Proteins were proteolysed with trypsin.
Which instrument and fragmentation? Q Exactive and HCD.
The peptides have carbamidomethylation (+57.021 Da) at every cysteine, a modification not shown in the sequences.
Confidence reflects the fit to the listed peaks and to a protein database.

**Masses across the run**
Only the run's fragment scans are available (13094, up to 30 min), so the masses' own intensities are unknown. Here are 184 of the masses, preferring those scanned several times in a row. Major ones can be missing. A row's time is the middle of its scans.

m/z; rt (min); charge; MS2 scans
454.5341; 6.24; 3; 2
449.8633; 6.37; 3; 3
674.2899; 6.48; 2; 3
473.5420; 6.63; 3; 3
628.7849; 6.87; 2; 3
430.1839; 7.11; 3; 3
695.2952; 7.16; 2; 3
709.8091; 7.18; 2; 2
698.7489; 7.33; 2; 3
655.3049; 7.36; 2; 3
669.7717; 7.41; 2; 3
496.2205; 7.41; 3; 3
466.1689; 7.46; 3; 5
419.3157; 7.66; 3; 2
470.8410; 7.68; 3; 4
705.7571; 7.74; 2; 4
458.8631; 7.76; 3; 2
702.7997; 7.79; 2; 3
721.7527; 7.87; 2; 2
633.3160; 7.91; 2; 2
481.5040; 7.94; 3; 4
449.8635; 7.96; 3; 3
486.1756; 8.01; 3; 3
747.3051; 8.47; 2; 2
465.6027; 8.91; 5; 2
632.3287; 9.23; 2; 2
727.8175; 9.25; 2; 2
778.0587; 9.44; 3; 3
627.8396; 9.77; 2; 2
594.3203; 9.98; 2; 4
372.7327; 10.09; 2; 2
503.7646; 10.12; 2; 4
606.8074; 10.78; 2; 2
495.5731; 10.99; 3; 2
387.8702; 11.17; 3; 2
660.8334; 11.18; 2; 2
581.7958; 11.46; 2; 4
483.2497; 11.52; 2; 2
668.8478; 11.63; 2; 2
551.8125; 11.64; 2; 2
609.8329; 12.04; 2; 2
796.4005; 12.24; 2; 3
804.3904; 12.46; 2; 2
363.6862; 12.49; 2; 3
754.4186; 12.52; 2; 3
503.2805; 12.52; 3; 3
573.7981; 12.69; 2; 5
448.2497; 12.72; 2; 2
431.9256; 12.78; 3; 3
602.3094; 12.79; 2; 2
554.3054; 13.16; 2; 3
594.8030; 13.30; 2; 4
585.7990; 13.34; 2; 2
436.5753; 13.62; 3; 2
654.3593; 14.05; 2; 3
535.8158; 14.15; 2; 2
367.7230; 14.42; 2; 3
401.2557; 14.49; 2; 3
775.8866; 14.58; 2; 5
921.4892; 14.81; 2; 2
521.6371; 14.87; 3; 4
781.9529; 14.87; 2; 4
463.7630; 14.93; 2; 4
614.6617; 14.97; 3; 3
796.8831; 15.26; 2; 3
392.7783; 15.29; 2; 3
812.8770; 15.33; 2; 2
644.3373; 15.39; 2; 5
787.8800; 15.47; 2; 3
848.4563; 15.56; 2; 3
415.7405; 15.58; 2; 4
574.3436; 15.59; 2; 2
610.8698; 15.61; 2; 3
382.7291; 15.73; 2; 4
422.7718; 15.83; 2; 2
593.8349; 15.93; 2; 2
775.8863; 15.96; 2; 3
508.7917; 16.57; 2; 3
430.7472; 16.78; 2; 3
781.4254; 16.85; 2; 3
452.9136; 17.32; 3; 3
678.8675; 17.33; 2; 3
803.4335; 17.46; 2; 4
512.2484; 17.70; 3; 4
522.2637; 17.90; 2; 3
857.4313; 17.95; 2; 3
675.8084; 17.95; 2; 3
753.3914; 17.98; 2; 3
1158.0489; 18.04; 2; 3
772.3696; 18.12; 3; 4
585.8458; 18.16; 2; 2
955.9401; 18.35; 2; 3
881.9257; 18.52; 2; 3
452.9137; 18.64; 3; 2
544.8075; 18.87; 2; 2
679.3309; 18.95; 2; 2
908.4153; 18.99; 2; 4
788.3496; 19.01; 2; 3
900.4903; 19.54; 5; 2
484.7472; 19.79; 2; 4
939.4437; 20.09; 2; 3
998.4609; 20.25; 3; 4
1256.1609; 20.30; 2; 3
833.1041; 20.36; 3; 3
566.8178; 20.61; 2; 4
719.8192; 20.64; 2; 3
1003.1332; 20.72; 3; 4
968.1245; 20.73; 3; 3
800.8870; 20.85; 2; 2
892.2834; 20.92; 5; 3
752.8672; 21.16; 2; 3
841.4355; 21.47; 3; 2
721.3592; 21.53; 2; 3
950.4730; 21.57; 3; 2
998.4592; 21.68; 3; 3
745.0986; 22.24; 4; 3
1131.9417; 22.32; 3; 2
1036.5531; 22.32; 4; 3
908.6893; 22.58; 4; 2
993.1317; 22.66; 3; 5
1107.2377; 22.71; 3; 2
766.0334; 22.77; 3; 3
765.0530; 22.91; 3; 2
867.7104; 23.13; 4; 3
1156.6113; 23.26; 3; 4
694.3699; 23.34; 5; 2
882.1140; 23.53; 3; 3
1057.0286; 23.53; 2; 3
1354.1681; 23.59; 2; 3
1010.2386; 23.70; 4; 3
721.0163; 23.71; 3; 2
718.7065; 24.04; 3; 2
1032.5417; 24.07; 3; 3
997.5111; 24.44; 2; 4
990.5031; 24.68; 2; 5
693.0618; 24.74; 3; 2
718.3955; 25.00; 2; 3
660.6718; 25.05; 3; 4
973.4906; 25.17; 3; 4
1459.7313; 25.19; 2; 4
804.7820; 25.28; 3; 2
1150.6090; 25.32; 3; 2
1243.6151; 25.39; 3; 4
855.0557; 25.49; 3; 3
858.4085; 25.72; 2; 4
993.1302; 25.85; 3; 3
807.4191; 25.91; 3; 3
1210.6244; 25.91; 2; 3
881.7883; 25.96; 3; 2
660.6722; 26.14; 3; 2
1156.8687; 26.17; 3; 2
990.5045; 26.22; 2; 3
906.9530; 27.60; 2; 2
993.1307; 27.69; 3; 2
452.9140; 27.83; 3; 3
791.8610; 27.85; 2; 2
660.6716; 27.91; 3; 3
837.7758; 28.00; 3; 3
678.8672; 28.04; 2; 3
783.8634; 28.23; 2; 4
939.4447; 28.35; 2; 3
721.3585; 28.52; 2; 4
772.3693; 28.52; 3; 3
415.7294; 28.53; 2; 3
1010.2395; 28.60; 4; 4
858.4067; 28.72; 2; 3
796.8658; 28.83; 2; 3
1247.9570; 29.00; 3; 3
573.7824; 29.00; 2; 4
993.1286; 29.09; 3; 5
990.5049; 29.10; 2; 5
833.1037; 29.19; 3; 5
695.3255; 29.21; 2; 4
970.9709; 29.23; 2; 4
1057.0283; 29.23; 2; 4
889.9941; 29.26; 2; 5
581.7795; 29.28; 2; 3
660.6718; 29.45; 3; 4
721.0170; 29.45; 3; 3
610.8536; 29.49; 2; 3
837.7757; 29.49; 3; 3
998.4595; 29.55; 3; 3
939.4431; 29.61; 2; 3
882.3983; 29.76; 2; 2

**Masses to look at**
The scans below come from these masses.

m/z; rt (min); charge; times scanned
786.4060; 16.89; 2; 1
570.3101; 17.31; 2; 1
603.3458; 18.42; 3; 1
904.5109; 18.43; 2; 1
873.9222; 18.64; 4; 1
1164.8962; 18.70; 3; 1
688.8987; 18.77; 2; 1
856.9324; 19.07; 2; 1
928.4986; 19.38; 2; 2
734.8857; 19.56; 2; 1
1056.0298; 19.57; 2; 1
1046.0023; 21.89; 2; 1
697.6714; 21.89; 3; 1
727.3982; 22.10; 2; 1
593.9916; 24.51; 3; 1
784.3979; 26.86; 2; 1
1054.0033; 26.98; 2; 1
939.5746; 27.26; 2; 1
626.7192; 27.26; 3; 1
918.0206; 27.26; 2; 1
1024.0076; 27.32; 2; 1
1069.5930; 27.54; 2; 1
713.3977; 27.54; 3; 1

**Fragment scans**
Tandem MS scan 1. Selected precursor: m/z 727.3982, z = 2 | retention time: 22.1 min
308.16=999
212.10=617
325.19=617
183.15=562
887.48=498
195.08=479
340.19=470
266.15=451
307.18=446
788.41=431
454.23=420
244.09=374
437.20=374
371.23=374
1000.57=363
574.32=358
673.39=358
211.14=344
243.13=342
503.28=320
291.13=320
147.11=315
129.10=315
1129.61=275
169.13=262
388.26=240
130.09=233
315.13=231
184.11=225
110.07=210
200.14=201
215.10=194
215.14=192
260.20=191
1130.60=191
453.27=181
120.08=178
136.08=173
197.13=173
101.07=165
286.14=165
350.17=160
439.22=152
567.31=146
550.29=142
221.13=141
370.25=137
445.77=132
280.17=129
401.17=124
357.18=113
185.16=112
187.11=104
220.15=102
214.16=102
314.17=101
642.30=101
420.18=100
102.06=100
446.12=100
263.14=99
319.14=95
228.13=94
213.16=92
Best match: NPLELVDVADQLK, very high
Assigned peaks: imm Q (101.07), imm E (102.06), y1-H2O (129.10), y1-NH3 (130.09), y1 (147.11), PL-CO internal (183.15), a2 (184.11), LV-CO internal (185.16), VD-CO internal (187.11), b2-NH3 (195.08), PL internal (211.14), b2 (212.10), LV internal (213.16), VD internal (215.10), LE-CO internal (215.14), LE internal (243.13), DQ internal (244.09), y2 (260.20), DVA internal (286.14), b3-H2O (307.18), b3-NH3 (308.16), VDV internal (314.17), ADQ internal (315.13), b3 (325.19), PLE internal (340.19), DQL internal (357.18), y3-H2O (370.25), y3-NH3 (371.23), y3 (388.26), DVAD internal (401.17), b4-NH3 (437.20), PLEL internal (453.27), b4 (454.23), y4 (503.28), b5-NH3 (550.29), b5 (567.31), y5 (574.32), y6 (673.39), y7 (788.41), y8 (887.48), y9 (1000.57), y10 (1129.61)

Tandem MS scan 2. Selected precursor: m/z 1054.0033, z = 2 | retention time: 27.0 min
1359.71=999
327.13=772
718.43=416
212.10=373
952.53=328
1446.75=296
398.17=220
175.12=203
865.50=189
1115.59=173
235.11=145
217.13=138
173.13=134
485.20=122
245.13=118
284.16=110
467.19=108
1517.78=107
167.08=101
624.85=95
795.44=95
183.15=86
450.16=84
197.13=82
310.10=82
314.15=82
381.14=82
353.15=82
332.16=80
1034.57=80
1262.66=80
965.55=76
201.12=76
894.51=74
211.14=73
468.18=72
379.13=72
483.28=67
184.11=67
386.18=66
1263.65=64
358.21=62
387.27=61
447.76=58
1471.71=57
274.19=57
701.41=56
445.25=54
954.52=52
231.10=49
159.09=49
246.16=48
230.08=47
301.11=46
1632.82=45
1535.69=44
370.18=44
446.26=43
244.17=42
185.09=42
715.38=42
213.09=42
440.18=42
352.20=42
Best match: DFPNDASPFYSFPSFLVR picked at isotope +1, very high
Assigned peaks: SP-H2O internal (167.08), y1 (175.12), PN-CO internal (184.11), SP internal (185.09), PN internal (212.10), FP-CO internal (217.13), ND internal (230.08), a2 (235.11), FP internal (245.13), y2 (274.19), NDA internal (301.11), PND internal (327.13), a3 (332.16), y3 (387.27), FYS internal (398.17), PSFL internal (445.25), PNDAS internal (485.20), y6 (718.43), y7 (865.50), y8 (952.53), y9 (1115.59), y10 (1262.66), y11 (1359.71), y12 (1446.75), y13 (1517.78), y14 (1632.82)

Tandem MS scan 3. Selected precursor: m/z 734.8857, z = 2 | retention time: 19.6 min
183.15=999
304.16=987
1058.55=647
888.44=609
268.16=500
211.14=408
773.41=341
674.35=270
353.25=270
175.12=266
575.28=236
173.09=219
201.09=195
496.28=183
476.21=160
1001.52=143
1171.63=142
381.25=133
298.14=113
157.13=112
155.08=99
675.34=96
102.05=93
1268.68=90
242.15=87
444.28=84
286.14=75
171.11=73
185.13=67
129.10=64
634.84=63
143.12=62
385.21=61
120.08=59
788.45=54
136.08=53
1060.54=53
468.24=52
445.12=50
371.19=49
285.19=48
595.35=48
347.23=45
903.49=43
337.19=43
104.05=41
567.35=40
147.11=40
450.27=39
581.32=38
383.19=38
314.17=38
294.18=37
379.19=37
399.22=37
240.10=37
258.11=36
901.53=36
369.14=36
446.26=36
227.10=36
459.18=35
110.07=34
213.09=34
Best match: AEPLGIDVVVGDER, very high
Assigned peaks: imm E (102.05), LG-CO internal (143.12), LG internal (171.11), a2 (173.09), y1 (175.12), PL-CO internal (183.15), b2 (201.09), PL internal (211.14), EP internal (227.10), PLG internal (268.16), b3 (298.14), y2 (304.16), DVV internal (314.17), VVGD internal (371.19), PLGI internal (381.25), GIDV internal (385.21), LGID internal (399.22), y4-NH3 (459.18), b5 (468.24), y4 (476.21), PLGID internal (496.28), y5 (575.28), b6 (581.32), PLGIDV internal (595.35), y12++ (634.84), y6 (674.35), y7 (773.41), y8 (888.44), y9 (1001.52), y10 (1058.55), y11 (1171.63), y12 (1268.68)

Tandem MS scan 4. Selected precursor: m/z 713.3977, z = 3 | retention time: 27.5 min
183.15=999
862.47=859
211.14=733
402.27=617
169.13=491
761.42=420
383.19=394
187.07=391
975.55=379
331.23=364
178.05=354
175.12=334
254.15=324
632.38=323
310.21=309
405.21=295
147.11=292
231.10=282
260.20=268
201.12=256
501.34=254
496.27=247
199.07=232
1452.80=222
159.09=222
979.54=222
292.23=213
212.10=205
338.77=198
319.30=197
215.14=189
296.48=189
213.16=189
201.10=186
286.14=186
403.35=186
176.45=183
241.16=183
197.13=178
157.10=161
Best match: ADVPIVGPVESVLTEMVAALK, very high
Assigned peaks: y1 (147.11), b2 (187.07), VGP internal (254.15), y2 (260.20), b3 (286.14), VPI internal (310.21), y3 (331.23), b4 (383.19), y4 (402.27), b5 (496.27), y5 (501.34), y6 (632.38), y7 (761.42), y8 (862.47), y9 (975.55)

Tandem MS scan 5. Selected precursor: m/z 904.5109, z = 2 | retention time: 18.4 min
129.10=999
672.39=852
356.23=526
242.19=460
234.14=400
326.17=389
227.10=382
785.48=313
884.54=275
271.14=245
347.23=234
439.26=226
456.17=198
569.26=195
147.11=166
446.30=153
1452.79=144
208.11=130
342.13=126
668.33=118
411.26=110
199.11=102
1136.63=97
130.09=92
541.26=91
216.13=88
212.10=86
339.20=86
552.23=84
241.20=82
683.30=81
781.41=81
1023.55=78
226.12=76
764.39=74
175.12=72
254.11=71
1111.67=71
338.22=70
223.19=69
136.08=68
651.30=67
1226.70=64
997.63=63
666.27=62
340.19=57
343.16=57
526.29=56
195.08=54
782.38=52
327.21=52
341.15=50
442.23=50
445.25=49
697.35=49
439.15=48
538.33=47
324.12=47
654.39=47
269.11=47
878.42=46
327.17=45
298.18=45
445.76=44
Best match: unidentified

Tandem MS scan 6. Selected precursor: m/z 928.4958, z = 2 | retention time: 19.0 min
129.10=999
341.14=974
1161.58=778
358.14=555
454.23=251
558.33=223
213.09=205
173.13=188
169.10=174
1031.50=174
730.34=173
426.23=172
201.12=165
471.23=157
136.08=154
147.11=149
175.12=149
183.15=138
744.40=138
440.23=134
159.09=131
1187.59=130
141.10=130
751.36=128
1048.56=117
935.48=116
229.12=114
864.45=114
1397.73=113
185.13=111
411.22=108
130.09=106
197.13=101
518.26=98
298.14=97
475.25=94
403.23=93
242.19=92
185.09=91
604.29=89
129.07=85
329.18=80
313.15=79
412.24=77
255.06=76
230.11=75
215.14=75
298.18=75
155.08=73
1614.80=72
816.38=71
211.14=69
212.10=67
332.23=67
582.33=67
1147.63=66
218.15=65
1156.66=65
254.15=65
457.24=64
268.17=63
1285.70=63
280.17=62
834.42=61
Best match: IKPDQLPAELFEEQAK, very high
Assigned peaks: y1-H2O (129.10), y1-NH3 (130.09), y1 (147.11), y2-NH3 (201.12), y2 (218.15), b2 (242.19), PAE internal (298.14), y3-NH3 (329.18), PDQ internal (341.14), LPAE internal (411.22), PDQL internal (454.23), y4-H2O (457.24), y4 (475.25), b5 (582.33), y5 (604.29), y6 (751.36), y7 (864.45), y10 (1161.58), y14 (1614.80)

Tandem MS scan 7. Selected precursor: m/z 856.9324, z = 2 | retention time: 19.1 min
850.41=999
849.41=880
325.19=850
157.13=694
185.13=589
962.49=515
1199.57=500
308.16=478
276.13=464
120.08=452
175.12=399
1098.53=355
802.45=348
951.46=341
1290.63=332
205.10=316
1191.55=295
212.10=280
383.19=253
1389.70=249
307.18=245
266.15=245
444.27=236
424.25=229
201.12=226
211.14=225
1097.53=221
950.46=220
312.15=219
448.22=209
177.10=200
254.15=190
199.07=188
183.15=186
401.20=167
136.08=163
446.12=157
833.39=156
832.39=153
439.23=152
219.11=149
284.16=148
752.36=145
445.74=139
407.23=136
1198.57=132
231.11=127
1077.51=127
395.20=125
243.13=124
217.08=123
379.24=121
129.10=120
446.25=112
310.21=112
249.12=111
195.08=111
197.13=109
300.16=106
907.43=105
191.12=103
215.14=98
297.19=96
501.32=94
Best match: AIESLTFTPPSEYTR picked at isotope +1, very high
Assigned peaks: imm F (120.08), imm Y (136.08), a2 (157.13), y1 (175.12), b2 (185.13), b4-H2O (383.19), b4 (401.20), y3 (439.23), y6 (752.36), y7-NH3 (832.39), y7-NH3 13C (833.39), y7 (849.41), y7 13C (850.41), y8 (950.46), y8 13C (951.46), y9 (1097.53), y9 13C (1098.53), y10 (1198.57), y10 13C (1199.57)

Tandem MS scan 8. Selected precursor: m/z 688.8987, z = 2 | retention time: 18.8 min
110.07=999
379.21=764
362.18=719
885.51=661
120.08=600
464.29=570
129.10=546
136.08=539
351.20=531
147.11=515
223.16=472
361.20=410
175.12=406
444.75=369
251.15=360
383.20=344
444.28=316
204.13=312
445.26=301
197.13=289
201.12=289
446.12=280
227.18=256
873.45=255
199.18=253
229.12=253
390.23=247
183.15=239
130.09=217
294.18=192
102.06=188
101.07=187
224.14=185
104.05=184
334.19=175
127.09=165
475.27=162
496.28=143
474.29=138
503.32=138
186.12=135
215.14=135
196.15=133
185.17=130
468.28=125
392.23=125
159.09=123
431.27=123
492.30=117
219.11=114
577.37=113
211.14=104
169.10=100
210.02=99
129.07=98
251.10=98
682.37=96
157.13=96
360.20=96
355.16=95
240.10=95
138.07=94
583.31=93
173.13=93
Best match: QLHIPLGDISVGK, very high
Assigned peaks: a1 (101.07), imm H (110.07), y1-H2O (129.10), y1-NH3 (130.09), y1 (147.11), y2-H2O (186.12), y2 (204.13), b2-H2O (224.14), b3-H2O (361.20), b3-NH3 (362.18), b3 (379.21), PLGD internal (383.20), y4 (390.23), b4-H2O (474.29), b4-NH3 (475.27), b4 (492.30), PLGDI internal (496.28), y5 (503.32), PLGDIS internal (583.31), y9 (885.51)

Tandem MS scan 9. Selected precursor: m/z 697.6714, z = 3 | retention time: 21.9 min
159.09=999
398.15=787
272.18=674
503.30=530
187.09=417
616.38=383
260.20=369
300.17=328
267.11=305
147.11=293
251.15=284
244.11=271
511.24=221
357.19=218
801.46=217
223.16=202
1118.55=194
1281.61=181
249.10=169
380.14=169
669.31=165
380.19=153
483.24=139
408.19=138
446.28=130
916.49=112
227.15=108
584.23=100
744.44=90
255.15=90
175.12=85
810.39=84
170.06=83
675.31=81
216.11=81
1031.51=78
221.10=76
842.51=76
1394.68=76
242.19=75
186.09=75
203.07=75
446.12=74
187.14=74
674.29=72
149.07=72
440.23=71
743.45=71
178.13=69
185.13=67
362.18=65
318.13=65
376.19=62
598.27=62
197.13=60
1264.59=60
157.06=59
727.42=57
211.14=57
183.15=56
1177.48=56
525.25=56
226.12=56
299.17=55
Best match: LWMEHLYSDDGQLGWLK, very high
Assigned peaks: y1 (147.11), imm W (159.09), GQ internal (186.09), SD internal (203.07), GW-CO internal (216.11), HL-CO internal (223.16), y2-H2O (242.19), GW internal (244.11), EH-H2O internal (249.10), HL internal (251.15), y2 (260.20), EH internal (267.11), a2 (272.18), GQL internal (299.17), b2 (300.17), WM internal (318.13), LGW internal (357.19), EHL-H2O internal (362.18), MEH-H2O internal (380.14), EHL internal (380.19), MEH internal (398.15), y3 (446.28), y4 (503.30), MEHL internal (511.24), WMEH internal (584.23), y5 (616.38), b11++ (674.29), y6-NH3 (727.42), y6 (744.44), y7 (801.46), b6 (810.39), y8 (916.49), y9 (1031.51), y10 (1118.55), y11-NH3 (1264.59), y11 (1281.61)

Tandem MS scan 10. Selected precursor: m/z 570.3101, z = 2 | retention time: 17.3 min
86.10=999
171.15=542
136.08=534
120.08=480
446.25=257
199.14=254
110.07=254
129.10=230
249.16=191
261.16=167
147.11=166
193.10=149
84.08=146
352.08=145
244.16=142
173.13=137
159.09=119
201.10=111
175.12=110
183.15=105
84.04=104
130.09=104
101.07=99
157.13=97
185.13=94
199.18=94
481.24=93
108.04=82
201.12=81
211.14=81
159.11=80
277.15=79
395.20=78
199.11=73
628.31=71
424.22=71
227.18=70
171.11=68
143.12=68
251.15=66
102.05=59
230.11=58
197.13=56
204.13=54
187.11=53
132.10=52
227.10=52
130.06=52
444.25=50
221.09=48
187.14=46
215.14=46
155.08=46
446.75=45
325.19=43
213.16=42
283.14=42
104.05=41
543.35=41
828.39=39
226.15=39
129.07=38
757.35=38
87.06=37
Best match: VVLAEFGYGGK, very high
Assigned peaks: imm E-H2O (84.04), imm K-NH3 (84.08), imm L/I (86.10), imm E (102.05), imm F (120.08), y1-H2O (129.10), y1-NH3 (130.09), imm Y (136.08), y1 (147.11), LA-CO internal (157.13), a2 (171.15), LA internal (185.13), y2-NH3 (187.11), GY-CO internal (193.10), b2 (199.14), y2 (204.13), VL internal (213.16), GY internal (221.09), y3 (261.16), y4 (424.22), y5 (481.24), y6 (628.31), y7 (757.35), y8 (828.39)

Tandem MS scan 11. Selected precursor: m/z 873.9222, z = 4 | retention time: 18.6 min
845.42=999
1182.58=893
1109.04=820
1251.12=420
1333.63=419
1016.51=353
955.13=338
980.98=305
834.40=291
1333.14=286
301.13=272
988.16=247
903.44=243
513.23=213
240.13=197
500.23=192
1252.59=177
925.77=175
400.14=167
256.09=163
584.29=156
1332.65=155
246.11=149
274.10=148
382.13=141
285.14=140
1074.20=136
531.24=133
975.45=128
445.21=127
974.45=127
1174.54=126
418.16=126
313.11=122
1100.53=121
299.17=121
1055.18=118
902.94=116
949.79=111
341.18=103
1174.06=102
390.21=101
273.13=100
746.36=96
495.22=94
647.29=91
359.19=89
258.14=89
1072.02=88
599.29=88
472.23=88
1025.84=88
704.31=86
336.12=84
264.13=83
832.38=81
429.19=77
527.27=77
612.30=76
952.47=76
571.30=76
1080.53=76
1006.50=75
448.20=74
Best match: GDTGSLVAQYHFGQAGVDSLRPYVEGGFGHQSR, very high
Assigned peaks: GSL-H2O internal (240.13), a3 (246.11), b3-H2O (256.09), GSL internal (258.14), y4++ (264.13), YH-CO internal (273.13), b3 (274.10), HF internal (285.14), VAQ internal (299.17), YH internal (301.13), b4-H2O (313.11), TGSL internal (359.19), y3 (390.21), b5-H2O (400.14), b5 (418.16), QYH internal (429.19), y12+++ (445.21), YHF internal (448.20), AQYH internal (500.23), b6-H2O (513.23), y4 (527.27), b6 (531.24), y5 (584.29), b7-H2O (612.30), y23+++ (834.40), y15++ (845.42), y16++ (902.94), y16++ 13C (903.44), y17++ (952.47), y26+++ (955.13), y9 (974.45), b10-NH3 (975.45), y18++ (980.98), y27+++ (988.16), y19++ (1016.51), y28+++ (1025.84), b21-NH3++ (1072.02), b21++ (1080.53), y21-NH3++ (1100.53), y21++ (1109.04), y22-NH3++ (1174.06), y22++ (1182.58), y23++ (1251.12), y24++ (1332.65), y24++ 13C (1333.14), b13 (1333.63)

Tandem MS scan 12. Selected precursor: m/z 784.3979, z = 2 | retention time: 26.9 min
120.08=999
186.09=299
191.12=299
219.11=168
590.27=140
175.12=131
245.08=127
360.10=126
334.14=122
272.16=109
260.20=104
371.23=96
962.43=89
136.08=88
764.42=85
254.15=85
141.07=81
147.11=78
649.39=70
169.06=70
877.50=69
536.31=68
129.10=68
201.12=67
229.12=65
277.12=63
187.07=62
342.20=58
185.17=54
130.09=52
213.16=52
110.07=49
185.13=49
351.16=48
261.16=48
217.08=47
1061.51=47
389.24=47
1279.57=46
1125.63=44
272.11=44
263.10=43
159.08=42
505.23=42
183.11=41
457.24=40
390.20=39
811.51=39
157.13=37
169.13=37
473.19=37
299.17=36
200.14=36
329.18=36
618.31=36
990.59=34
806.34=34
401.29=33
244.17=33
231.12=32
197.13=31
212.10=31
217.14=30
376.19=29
Best match: FADEDLIDLFELK, very high
Assigned peaks: imm F (120.08), y1-H2O (129.10), y1-NH3 (130.09), y1 (147.11), AD-CO internal (159.08), AD internal (187.07), a2 (191.12), DL-CO internal (201.12), DE-CO internal (217.08), b2 (219.11), DL internal (229.12), DE internal (245.08), y2 (260.20), LF internal (261.16), FE internal (277.12), b3 (334.14), DLI internal (342.20), DED internal (360.10), y3-H2O (371.23), DLF internal (376.19), y3 (389.24), LFE internal (390.20), DEDL internal (473.19), DLFE internal (505.23), y4 (536.31), y5 (649.39), y6 (764.42), y7 (877.50), y8 (990.59)

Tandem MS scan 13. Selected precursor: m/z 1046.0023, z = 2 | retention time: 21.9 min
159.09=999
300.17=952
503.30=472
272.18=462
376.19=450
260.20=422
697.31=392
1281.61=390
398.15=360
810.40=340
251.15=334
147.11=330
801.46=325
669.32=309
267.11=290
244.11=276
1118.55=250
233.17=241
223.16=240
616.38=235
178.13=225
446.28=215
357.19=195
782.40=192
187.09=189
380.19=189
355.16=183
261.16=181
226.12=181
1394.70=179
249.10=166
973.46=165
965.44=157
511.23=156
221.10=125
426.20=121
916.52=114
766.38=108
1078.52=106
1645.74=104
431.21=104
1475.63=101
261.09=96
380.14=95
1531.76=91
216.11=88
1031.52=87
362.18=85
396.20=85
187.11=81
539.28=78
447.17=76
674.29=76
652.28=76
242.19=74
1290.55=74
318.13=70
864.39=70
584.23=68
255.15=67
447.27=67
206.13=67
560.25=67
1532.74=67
Same neutral mass as scan 9, at another charge and at about the same time. Shared peaks include scan 9's y2, y3, y4, y5, y7, y9, y10 and y11.
Best match: LWMEHLYSDDGQLGWLK, very high
Assigned peaks: y1 (147.11), imm W (159.09), GW-CO internal (216.11), HL-CO internal (223.16), y2-H2O (242.19), GW internal (244.11), EH-H2O internal (249.10), HL internal (251.15), y2 (260.20), ME internal (261.09), EH internal (267.11), a2 (272.18), b2 (300.17), WM internal (318.13), LGW internal (357.19), EHL-H2O internal (362.18), MEH-H2O internal (380.14), EHL internal (380.19), MEH internal (398.15), b3 (431.21), y3 (446.28), WME internal (447.17), y4 (503.30), b4 (560.25), WMEH internal (584.23), y5 (616.38), a5 (669.32), b11++ (674.29), b5 (697.31), y13++ (766.38), a6 (782.40), y7 (801.46), b6 (810.40), b7 (973.46), y9 (1031.52), y10 (1118.55), y11 (1281.61), b10 (1290.55), y12 (1394.70), b12 (1475.63), y13 (1531.76), b14 (1645.74)

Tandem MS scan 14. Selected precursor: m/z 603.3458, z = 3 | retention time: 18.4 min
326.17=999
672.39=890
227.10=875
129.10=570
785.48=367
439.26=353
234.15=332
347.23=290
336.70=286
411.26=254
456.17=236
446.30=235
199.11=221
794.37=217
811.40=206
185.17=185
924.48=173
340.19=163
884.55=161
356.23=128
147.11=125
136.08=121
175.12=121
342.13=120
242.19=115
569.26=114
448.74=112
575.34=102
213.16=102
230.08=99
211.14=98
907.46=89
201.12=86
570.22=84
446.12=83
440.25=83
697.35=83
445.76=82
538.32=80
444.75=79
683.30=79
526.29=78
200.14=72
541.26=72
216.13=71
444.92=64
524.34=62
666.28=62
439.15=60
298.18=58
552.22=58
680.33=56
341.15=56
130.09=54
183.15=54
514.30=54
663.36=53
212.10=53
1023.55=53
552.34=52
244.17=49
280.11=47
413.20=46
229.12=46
Best match: unidentified

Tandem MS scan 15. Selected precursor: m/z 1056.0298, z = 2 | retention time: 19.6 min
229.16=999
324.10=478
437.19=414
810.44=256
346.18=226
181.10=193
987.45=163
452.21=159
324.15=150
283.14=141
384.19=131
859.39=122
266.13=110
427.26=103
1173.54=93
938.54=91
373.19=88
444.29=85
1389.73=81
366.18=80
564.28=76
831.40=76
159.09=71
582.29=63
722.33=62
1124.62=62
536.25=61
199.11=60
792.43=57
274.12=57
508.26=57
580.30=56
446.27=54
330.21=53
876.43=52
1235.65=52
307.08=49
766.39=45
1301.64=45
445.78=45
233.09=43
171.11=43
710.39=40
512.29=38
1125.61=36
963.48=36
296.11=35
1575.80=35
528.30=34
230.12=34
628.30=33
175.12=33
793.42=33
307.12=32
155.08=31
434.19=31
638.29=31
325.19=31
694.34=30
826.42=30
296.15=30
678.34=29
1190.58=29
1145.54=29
Best match: YCLVWHQWKPGQTPTPL, very high
Assigned peaks: PG internal (155.08), imm W (159.09), TP-CO internal (171.11), TP-H2O internal (181.10), TP internal (199.11), y2 (229.16), QT internal (230.12), HQ internal (266.13), CL internal (274.12), PGQ internal (283.14), a2 (296.11), WH-CO internal (296.15), b2 (324.10), WH internal (324.15), y3 (330.21), CLV internal (373.19), PGQT internal (384.19), y4 (427.26), b3 (437.19), WHQ internal (452.21), a4 (508.26), y5 (528.30), b4 (536.25), HQWK internal (580.30), PGQTPT internal (582.29), WHQW internal (638.29), a5 (694.34), b5 (722.33), y8-H2O (792.43), y8-NH3 (793.42), y8 (810.44), a6 (831.40), b6 (859.39), y9 (938.54), b7 (987.45), y10 (1124.62), a8 (1145.54), b8 (1173.54), y11-NH3 (1235.65), b9 (1301.64), y12 (1389.73), y13 (1575.80)

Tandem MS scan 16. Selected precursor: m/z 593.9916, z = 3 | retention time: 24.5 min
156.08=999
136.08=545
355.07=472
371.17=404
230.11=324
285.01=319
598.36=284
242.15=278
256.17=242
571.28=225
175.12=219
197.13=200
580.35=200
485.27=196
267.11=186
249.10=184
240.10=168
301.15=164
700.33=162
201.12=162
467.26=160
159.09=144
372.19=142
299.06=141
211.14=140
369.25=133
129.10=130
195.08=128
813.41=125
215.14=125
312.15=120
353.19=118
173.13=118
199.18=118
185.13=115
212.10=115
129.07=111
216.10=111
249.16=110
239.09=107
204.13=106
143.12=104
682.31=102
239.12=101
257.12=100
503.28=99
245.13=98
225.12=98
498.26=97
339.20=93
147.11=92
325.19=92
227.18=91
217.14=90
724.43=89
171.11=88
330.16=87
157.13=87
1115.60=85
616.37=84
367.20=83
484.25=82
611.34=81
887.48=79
Best match: TQAALLLQQLESISQH, very high
Assigned peaks: y1 (156.08), b2-H2O (212.10), b2 (230.11), AAL internal (256.17), y2-NH3 (267.11), b3 (301.15), LES-H2O internal (312.15), LES internal (330.16), AALL internal (369.25), y3 (371.17), b4 (372.19), b5-H2O (467.26), y4 (484.25), b5 (485.27), y5 (571.28), b6-H2O (580.35), b6 (598.36), y6-H2O (682.31), y6 (700.33), y7 (813.41)

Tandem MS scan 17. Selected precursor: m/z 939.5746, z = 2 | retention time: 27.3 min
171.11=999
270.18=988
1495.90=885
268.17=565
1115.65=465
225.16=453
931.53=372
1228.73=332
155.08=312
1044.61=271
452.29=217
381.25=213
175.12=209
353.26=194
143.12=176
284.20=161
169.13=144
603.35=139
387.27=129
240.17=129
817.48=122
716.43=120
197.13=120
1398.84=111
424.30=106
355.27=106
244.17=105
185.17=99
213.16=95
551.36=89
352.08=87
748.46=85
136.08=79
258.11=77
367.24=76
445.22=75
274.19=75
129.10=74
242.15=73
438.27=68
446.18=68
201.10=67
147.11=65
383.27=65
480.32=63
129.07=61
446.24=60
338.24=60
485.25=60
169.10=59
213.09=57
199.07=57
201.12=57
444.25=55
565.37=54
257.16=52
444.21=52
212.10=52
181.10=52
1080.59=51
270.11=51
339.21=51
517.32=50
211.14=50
Best match: VAVLPGLLALNTISEIVR, very high
Assigned peaks: a2 (143.12), PG internal (155.08), b2 (171.11), y1 (175.12), VL-CO internal (185.17), IS internal (201.12), LP internal (211.14), VL internal (213.16), y2-NH3 (257.16), LPG internal (268.17), b3 (270.18), y2 (274.19), AVL internal (284.20), a4 (355.27), VLPG internal (367.24), AVLP internal (381.25), b4 (383.27), y3 (387.27), PGLLA internal (452.29), b5 (480.32), PGLLAL internal (565.37), y5 (603.35), y6 (716.43), y14++ (748.46), y7 (817.48), y8 (931.53), y9 (1044.61), y10 (1115.65), y11 (1228.73), y13 (1398.84), y14 (1495.90)

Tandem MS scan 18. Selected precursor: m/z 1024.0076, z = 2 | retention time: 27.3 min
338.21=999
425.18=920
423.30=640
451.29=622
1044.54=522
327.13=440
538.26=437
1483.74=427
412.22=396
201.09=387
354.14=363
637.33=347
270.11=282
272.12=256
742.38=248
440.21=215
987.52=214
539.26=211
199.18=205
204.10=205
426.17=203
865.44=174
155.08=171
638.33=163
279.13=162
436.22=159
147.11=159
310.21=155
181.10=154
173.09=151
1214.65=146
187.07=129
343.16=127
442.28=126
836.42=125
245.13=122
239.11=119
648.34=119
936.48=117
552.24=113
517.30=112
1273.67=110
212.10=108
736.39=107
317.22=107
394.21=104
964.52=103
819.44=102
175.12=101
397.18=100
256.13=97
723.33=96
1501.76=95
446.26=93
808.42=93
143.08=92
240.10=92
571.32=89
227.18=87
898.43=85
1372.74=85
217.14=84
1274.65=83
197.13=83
Best match: (-17.03)-QQNALVSLIAHDVEAAAEAN, high
Assigned peaks: y2-NH3 (187.07), y2 (204.10), a2 (212.10), b2 (240.10), EAA internal (272.12), EAAA internal (343.16), b3 (354.14), b4 (425.18), b5 (538.26), b6 (637.33), b14-H2O++ (742.38), b8-H2O (819.44), b12 (1273.67), b14-H2O (1483.74), b14 (1501.76)

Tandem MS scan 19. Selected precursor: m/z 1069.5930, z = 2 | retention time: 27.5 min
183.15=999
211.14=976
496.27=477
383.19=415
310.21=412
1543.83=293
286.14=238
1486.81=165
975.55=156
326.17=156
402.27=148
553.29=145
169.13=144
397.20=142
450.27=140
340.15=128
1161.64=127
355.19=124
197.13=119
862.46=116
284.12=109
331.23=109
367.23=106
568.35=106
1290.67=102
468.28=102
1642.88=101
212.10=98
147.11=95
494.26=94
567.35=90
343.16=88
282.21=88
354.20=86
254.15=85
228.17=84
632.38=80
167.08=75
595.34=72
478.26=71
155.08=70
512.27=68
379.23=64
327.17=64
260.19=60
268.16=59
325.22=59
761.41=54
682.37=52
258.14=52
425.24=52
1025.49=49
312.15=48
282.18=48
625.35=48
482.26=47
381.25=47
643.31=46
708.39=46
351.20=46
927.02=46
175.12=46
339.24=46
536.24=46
Same neutral mass as scan 4, in a different charge state and at about the same time. Shared peaks include that scan's y1, y2, y3, y4, y6, y7, y8 and y9.
Best match: ADVPIVGPVESVLTEMVAALK, very high
Assigned peaks: y1 (147.11), VGP internal (254.15), a3 (258.14), y2 (260.19), b3 (286.14), VPI internal (310.21), DVP internal (312.15), PVE internal (326.17), y3 (331.23), a4 (355.19), PIVG internal (367.23), b4 (383.19), y4 (402.27), DVPI internal (425.24), a5 (468.28), b5-H2O (478.26), b5 (496.27), PVESV internal (512.27), b6 (595.34), PVESVL internal (625.35), y6 (632.38), y7 (761.41), y8 (862.46), y18++ (927.02), y9 (975.55), y11 (1161.64), y14 (1486.81), y15 (1543.83), y16 (1642.88)

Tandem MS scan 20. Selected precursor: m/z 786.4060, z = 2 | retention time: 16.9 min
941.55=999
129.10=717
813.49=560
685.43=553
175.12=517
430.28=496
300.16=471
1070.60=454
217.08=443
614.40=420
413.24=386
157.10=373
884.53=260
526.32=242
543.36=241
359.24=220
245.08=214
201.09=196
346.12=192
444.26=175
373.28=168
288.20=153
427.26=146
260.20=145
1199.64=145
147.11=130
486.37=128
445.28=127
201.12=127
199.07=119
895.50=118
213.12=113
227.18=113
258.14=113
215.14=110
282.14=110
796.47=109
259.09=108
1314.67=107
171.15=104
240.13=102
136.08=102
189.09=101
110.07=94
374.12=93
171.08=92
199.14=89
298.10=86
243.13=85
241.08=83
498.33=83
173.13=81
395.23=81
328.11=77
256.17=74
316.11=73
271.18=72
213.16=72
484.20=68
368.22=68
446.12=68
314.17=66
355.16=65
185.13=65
Best match: GVTDEEGAQAAIAAIR, very high
Assigned peaks: a2 (129.10), b2 (157.10), VT-CO internal (173.13), y1 (175.12), AI internal (185.13), TD-CO internal (189.09), TD-H2O internal (199.07), VT internal (201.12), TD internal (217.08), b3-H2O (240.13), EE-H2O internal (241.08), DE internal (245.08), AAI internal (256.17), b3 (258.14), EE internal (259.09), y2-NH3 (271.18), y2 (288.20), EEG-H2O internal (298.10), EEG internal (316.11), TDE-H2O internal (328.11), TDE internal (346.12), b4-H2O (355.16), y3 (359.24), DEE internal (374.12), y4 (430.28), b5-H2O (484.20), y5 (543.36), y6 (614.40), y7 (685.43), y8-NH3 (796.47), y8 (813.49), y9 (884.53), y10 (941.55), y11 (1070.60), y12 (1199.64), y13 (1314.67)

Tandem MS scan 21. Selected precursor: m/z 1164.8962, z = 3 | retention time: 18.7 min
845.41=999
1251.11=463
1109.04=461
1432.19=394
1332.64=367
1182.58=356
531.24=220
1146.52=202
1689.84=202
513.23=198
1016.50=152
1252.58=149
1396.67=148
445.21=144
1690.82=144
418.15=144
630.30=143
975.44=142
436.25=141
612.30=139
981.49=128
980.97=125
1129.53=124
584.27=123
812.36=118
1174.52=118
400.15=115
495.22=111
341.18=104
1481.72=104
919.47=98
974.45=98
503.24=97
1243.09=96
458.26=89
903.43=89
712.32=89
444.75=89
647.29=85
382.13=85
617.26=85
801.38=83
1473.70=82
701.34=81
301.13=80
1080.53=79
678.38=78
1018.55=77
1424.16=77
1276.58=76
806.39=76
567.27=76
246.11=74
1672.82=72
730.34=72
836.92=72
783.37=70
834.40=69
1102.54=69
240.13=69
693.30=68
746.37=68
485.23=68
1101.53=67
The same neutral mass as scan 11, at another charge and at about the same time. The peaks in common include scan 11's b21++, y9, y18++, y19++, y21++, y22++, y23++ and y24++.
Best match: GDTGSLVAQYHFGQAGVDSLRPYVEGGFGHQSR, high
Assigned peaks: a3 (246.11), YH internal (301.13), b5-H2O (400.15), b5 (418.15), b6-H2O (513.23), b6 (531.24), y5-NH3 (567.27), b7-H2O (612.30), b7 (630.30), b8 (701.34), y15-NH3++ (836.92), y8 (845.41), y9 (974.45), b10-NH3 (975.44), y18++ (980.97), y19++ (1016.50), b21++ (1080.53), a11 (1101.53), a11 13C (1102.54), y21++ (1109.04), b11 (1129.53), y22++ (1182.58), y23++ (1251.11), b12 (1276.58), y24++ (1332.64), y25++ (1396.67), y26++ (1432.19), y27++ (1481.72), y15-NH3 (1672.82), y15 (1689.84)

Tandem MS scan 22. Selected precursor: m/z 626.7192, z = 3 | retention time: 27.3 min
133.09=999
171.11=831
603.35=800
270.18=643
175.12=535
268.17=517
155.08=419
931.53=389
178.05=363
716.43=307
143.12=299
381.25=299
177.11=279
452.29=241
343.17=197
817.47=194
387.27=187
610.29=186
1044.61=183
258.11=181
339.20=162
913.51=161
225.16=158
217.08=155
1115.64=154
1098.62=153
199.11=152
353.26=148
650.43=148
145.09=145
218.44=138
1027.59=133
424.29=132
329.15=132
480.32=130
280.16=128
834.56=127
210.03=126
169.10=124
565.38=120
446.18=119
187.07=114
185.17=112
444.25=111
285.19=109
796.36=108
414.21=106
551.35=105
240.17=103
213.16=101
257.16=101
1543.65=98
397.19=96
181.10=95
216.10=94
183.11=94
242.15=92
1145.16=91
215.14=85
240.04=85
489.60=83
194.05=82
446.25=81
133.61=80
Same neutral mass as scan 17, in a different charge state and at about the same time. Recurring here: scan 17's y1, y3, y5, y6, y7, y8, y9 and y10.
Best match: VAVLPGLLALNTISEIVR, very high
Assigned peaks: a2 (143.12), PG internal (155.08), b2 (171.11), y1 (175.12), VL-CO internal (185.17), VL internal (213.16), TI internal (215.14), NT internal (216.10), SE internal (217.08), y2-NH3 (257.16), LPG internal (268.17), b3 (270.18), AVLP internal (381.25), y3 (387.27), PGLLA internal (452.29), b5 (480.32), y5 (603.35), b7 (650.43), y6 (716.43), y7 (817.47), y8-H2O (913.51), y8 (931.53), y9-NH3 (1027.59), y9 (1044.61), y10-NH3 (1098.62), y10 (1115.64)

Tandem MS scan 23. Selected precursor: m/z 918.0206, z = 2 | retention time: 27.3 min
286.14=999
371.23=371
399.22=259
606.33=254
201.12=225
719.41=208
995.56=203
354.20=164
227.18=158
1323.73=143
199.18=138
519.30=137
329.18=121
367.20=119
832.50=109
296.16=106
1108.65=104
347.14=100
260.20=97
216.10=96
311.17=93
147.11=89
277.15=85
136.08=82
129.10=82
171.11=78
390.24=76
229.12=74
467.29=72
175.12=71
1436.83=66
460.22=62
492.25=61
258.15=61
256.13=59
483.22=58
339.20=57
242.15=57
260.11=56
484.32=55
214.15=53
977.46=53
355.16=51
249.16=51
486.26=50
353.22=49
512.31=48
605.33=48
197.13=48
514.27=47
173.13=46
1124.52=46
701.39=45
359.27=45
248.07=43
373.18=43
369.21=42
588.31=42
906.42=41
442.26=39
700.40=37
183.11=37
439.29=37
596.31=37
Best match: LGDILSQLYILSCVLK, very high
Assigned peaks: y1-H2O (129.10), imm Y (136.08), y1 (147.11), b2 (171.11), LS-CO internal (173.13), LS-H2O internal (183.11), IL-CO internal (199.18), LS internal (201.12), QL-CO internal (214.15), SQ internal (216.10), IL internal (227.18), DI internal (229.12), QL internal (242.15), SC internal (248.07), LY-CO internal (249.16), a3 (258.15), CV internal (260.11), y2 (260.20), LY internal (277.15), b3 (286.14), LSQ-H2O internal (311.17), LSQ internal (329.18), SCV internal (347.14), y3 (359.27), a4 (371.23), LYI internal (390.24), b4 (399.22), ILSQ internal (442.26), LSCV internal (460.22), a5 (484.32), SQLY internal (492.25), b5 (512.31), y4 (519.30), y5-H2O (588.31), y5 (606.33), y6 (719.41), y7 (832.50), y8 (995.56), y9 (1108.65), y11 (1323.73)

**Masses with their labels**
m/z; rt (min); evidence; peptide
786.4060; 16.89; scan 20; GVTDEEGAQAAIAAIR
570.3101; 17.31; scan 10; VVLAEFGYGGK
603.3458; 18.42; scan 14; unlabelled
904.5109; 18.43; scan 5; unlabelled
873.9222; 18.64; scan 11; GDTGSLVAQYHFGQAGVDSLRPYVEGGFGHQSR
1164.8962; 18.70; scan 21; GDTGSLVAQYHFGQAGVDSLRPYVEGGFGHQSR
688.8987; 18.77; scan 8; QLHIPLGDISVGK
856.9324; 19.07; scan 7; AIESLTFTPPSEYTR picked at isotope +1
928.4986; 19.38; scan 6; IKPDQLPAELFEEQAK
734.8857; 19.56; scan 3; AEPLGIDVVVGDER
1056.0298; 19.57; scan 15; YCLVWHQWKPGQTPTPL
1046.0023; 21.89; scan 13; LWMEHLYSDDGQLGWLK
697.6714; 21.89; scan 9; LWMEHLYSDDGQLGWLK
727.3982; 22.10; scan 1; NPLELVDVADQLK
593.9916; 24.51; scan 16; TQAALLLQQLESISQH
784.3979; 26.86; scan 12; FADEDLIDLFELK
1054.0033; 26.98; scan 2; DFPNDASPFYSFPSFLVR picked at isotope +1
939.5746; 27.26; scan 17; VAVLPGLLALNTISEIVR
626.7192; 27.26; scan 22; VAVLPGLLALNTISEIVR
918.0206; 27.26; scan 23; LGDILSQLYILSCVLK
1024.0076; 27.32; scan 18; (-17.03)-QQNALVSLIAHDVEAAAEAN
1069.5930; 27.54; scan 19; ADVPIVGPVESVLTEMVAALK
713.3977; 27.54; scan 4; ADVPIVGPVESVLTEMVAALK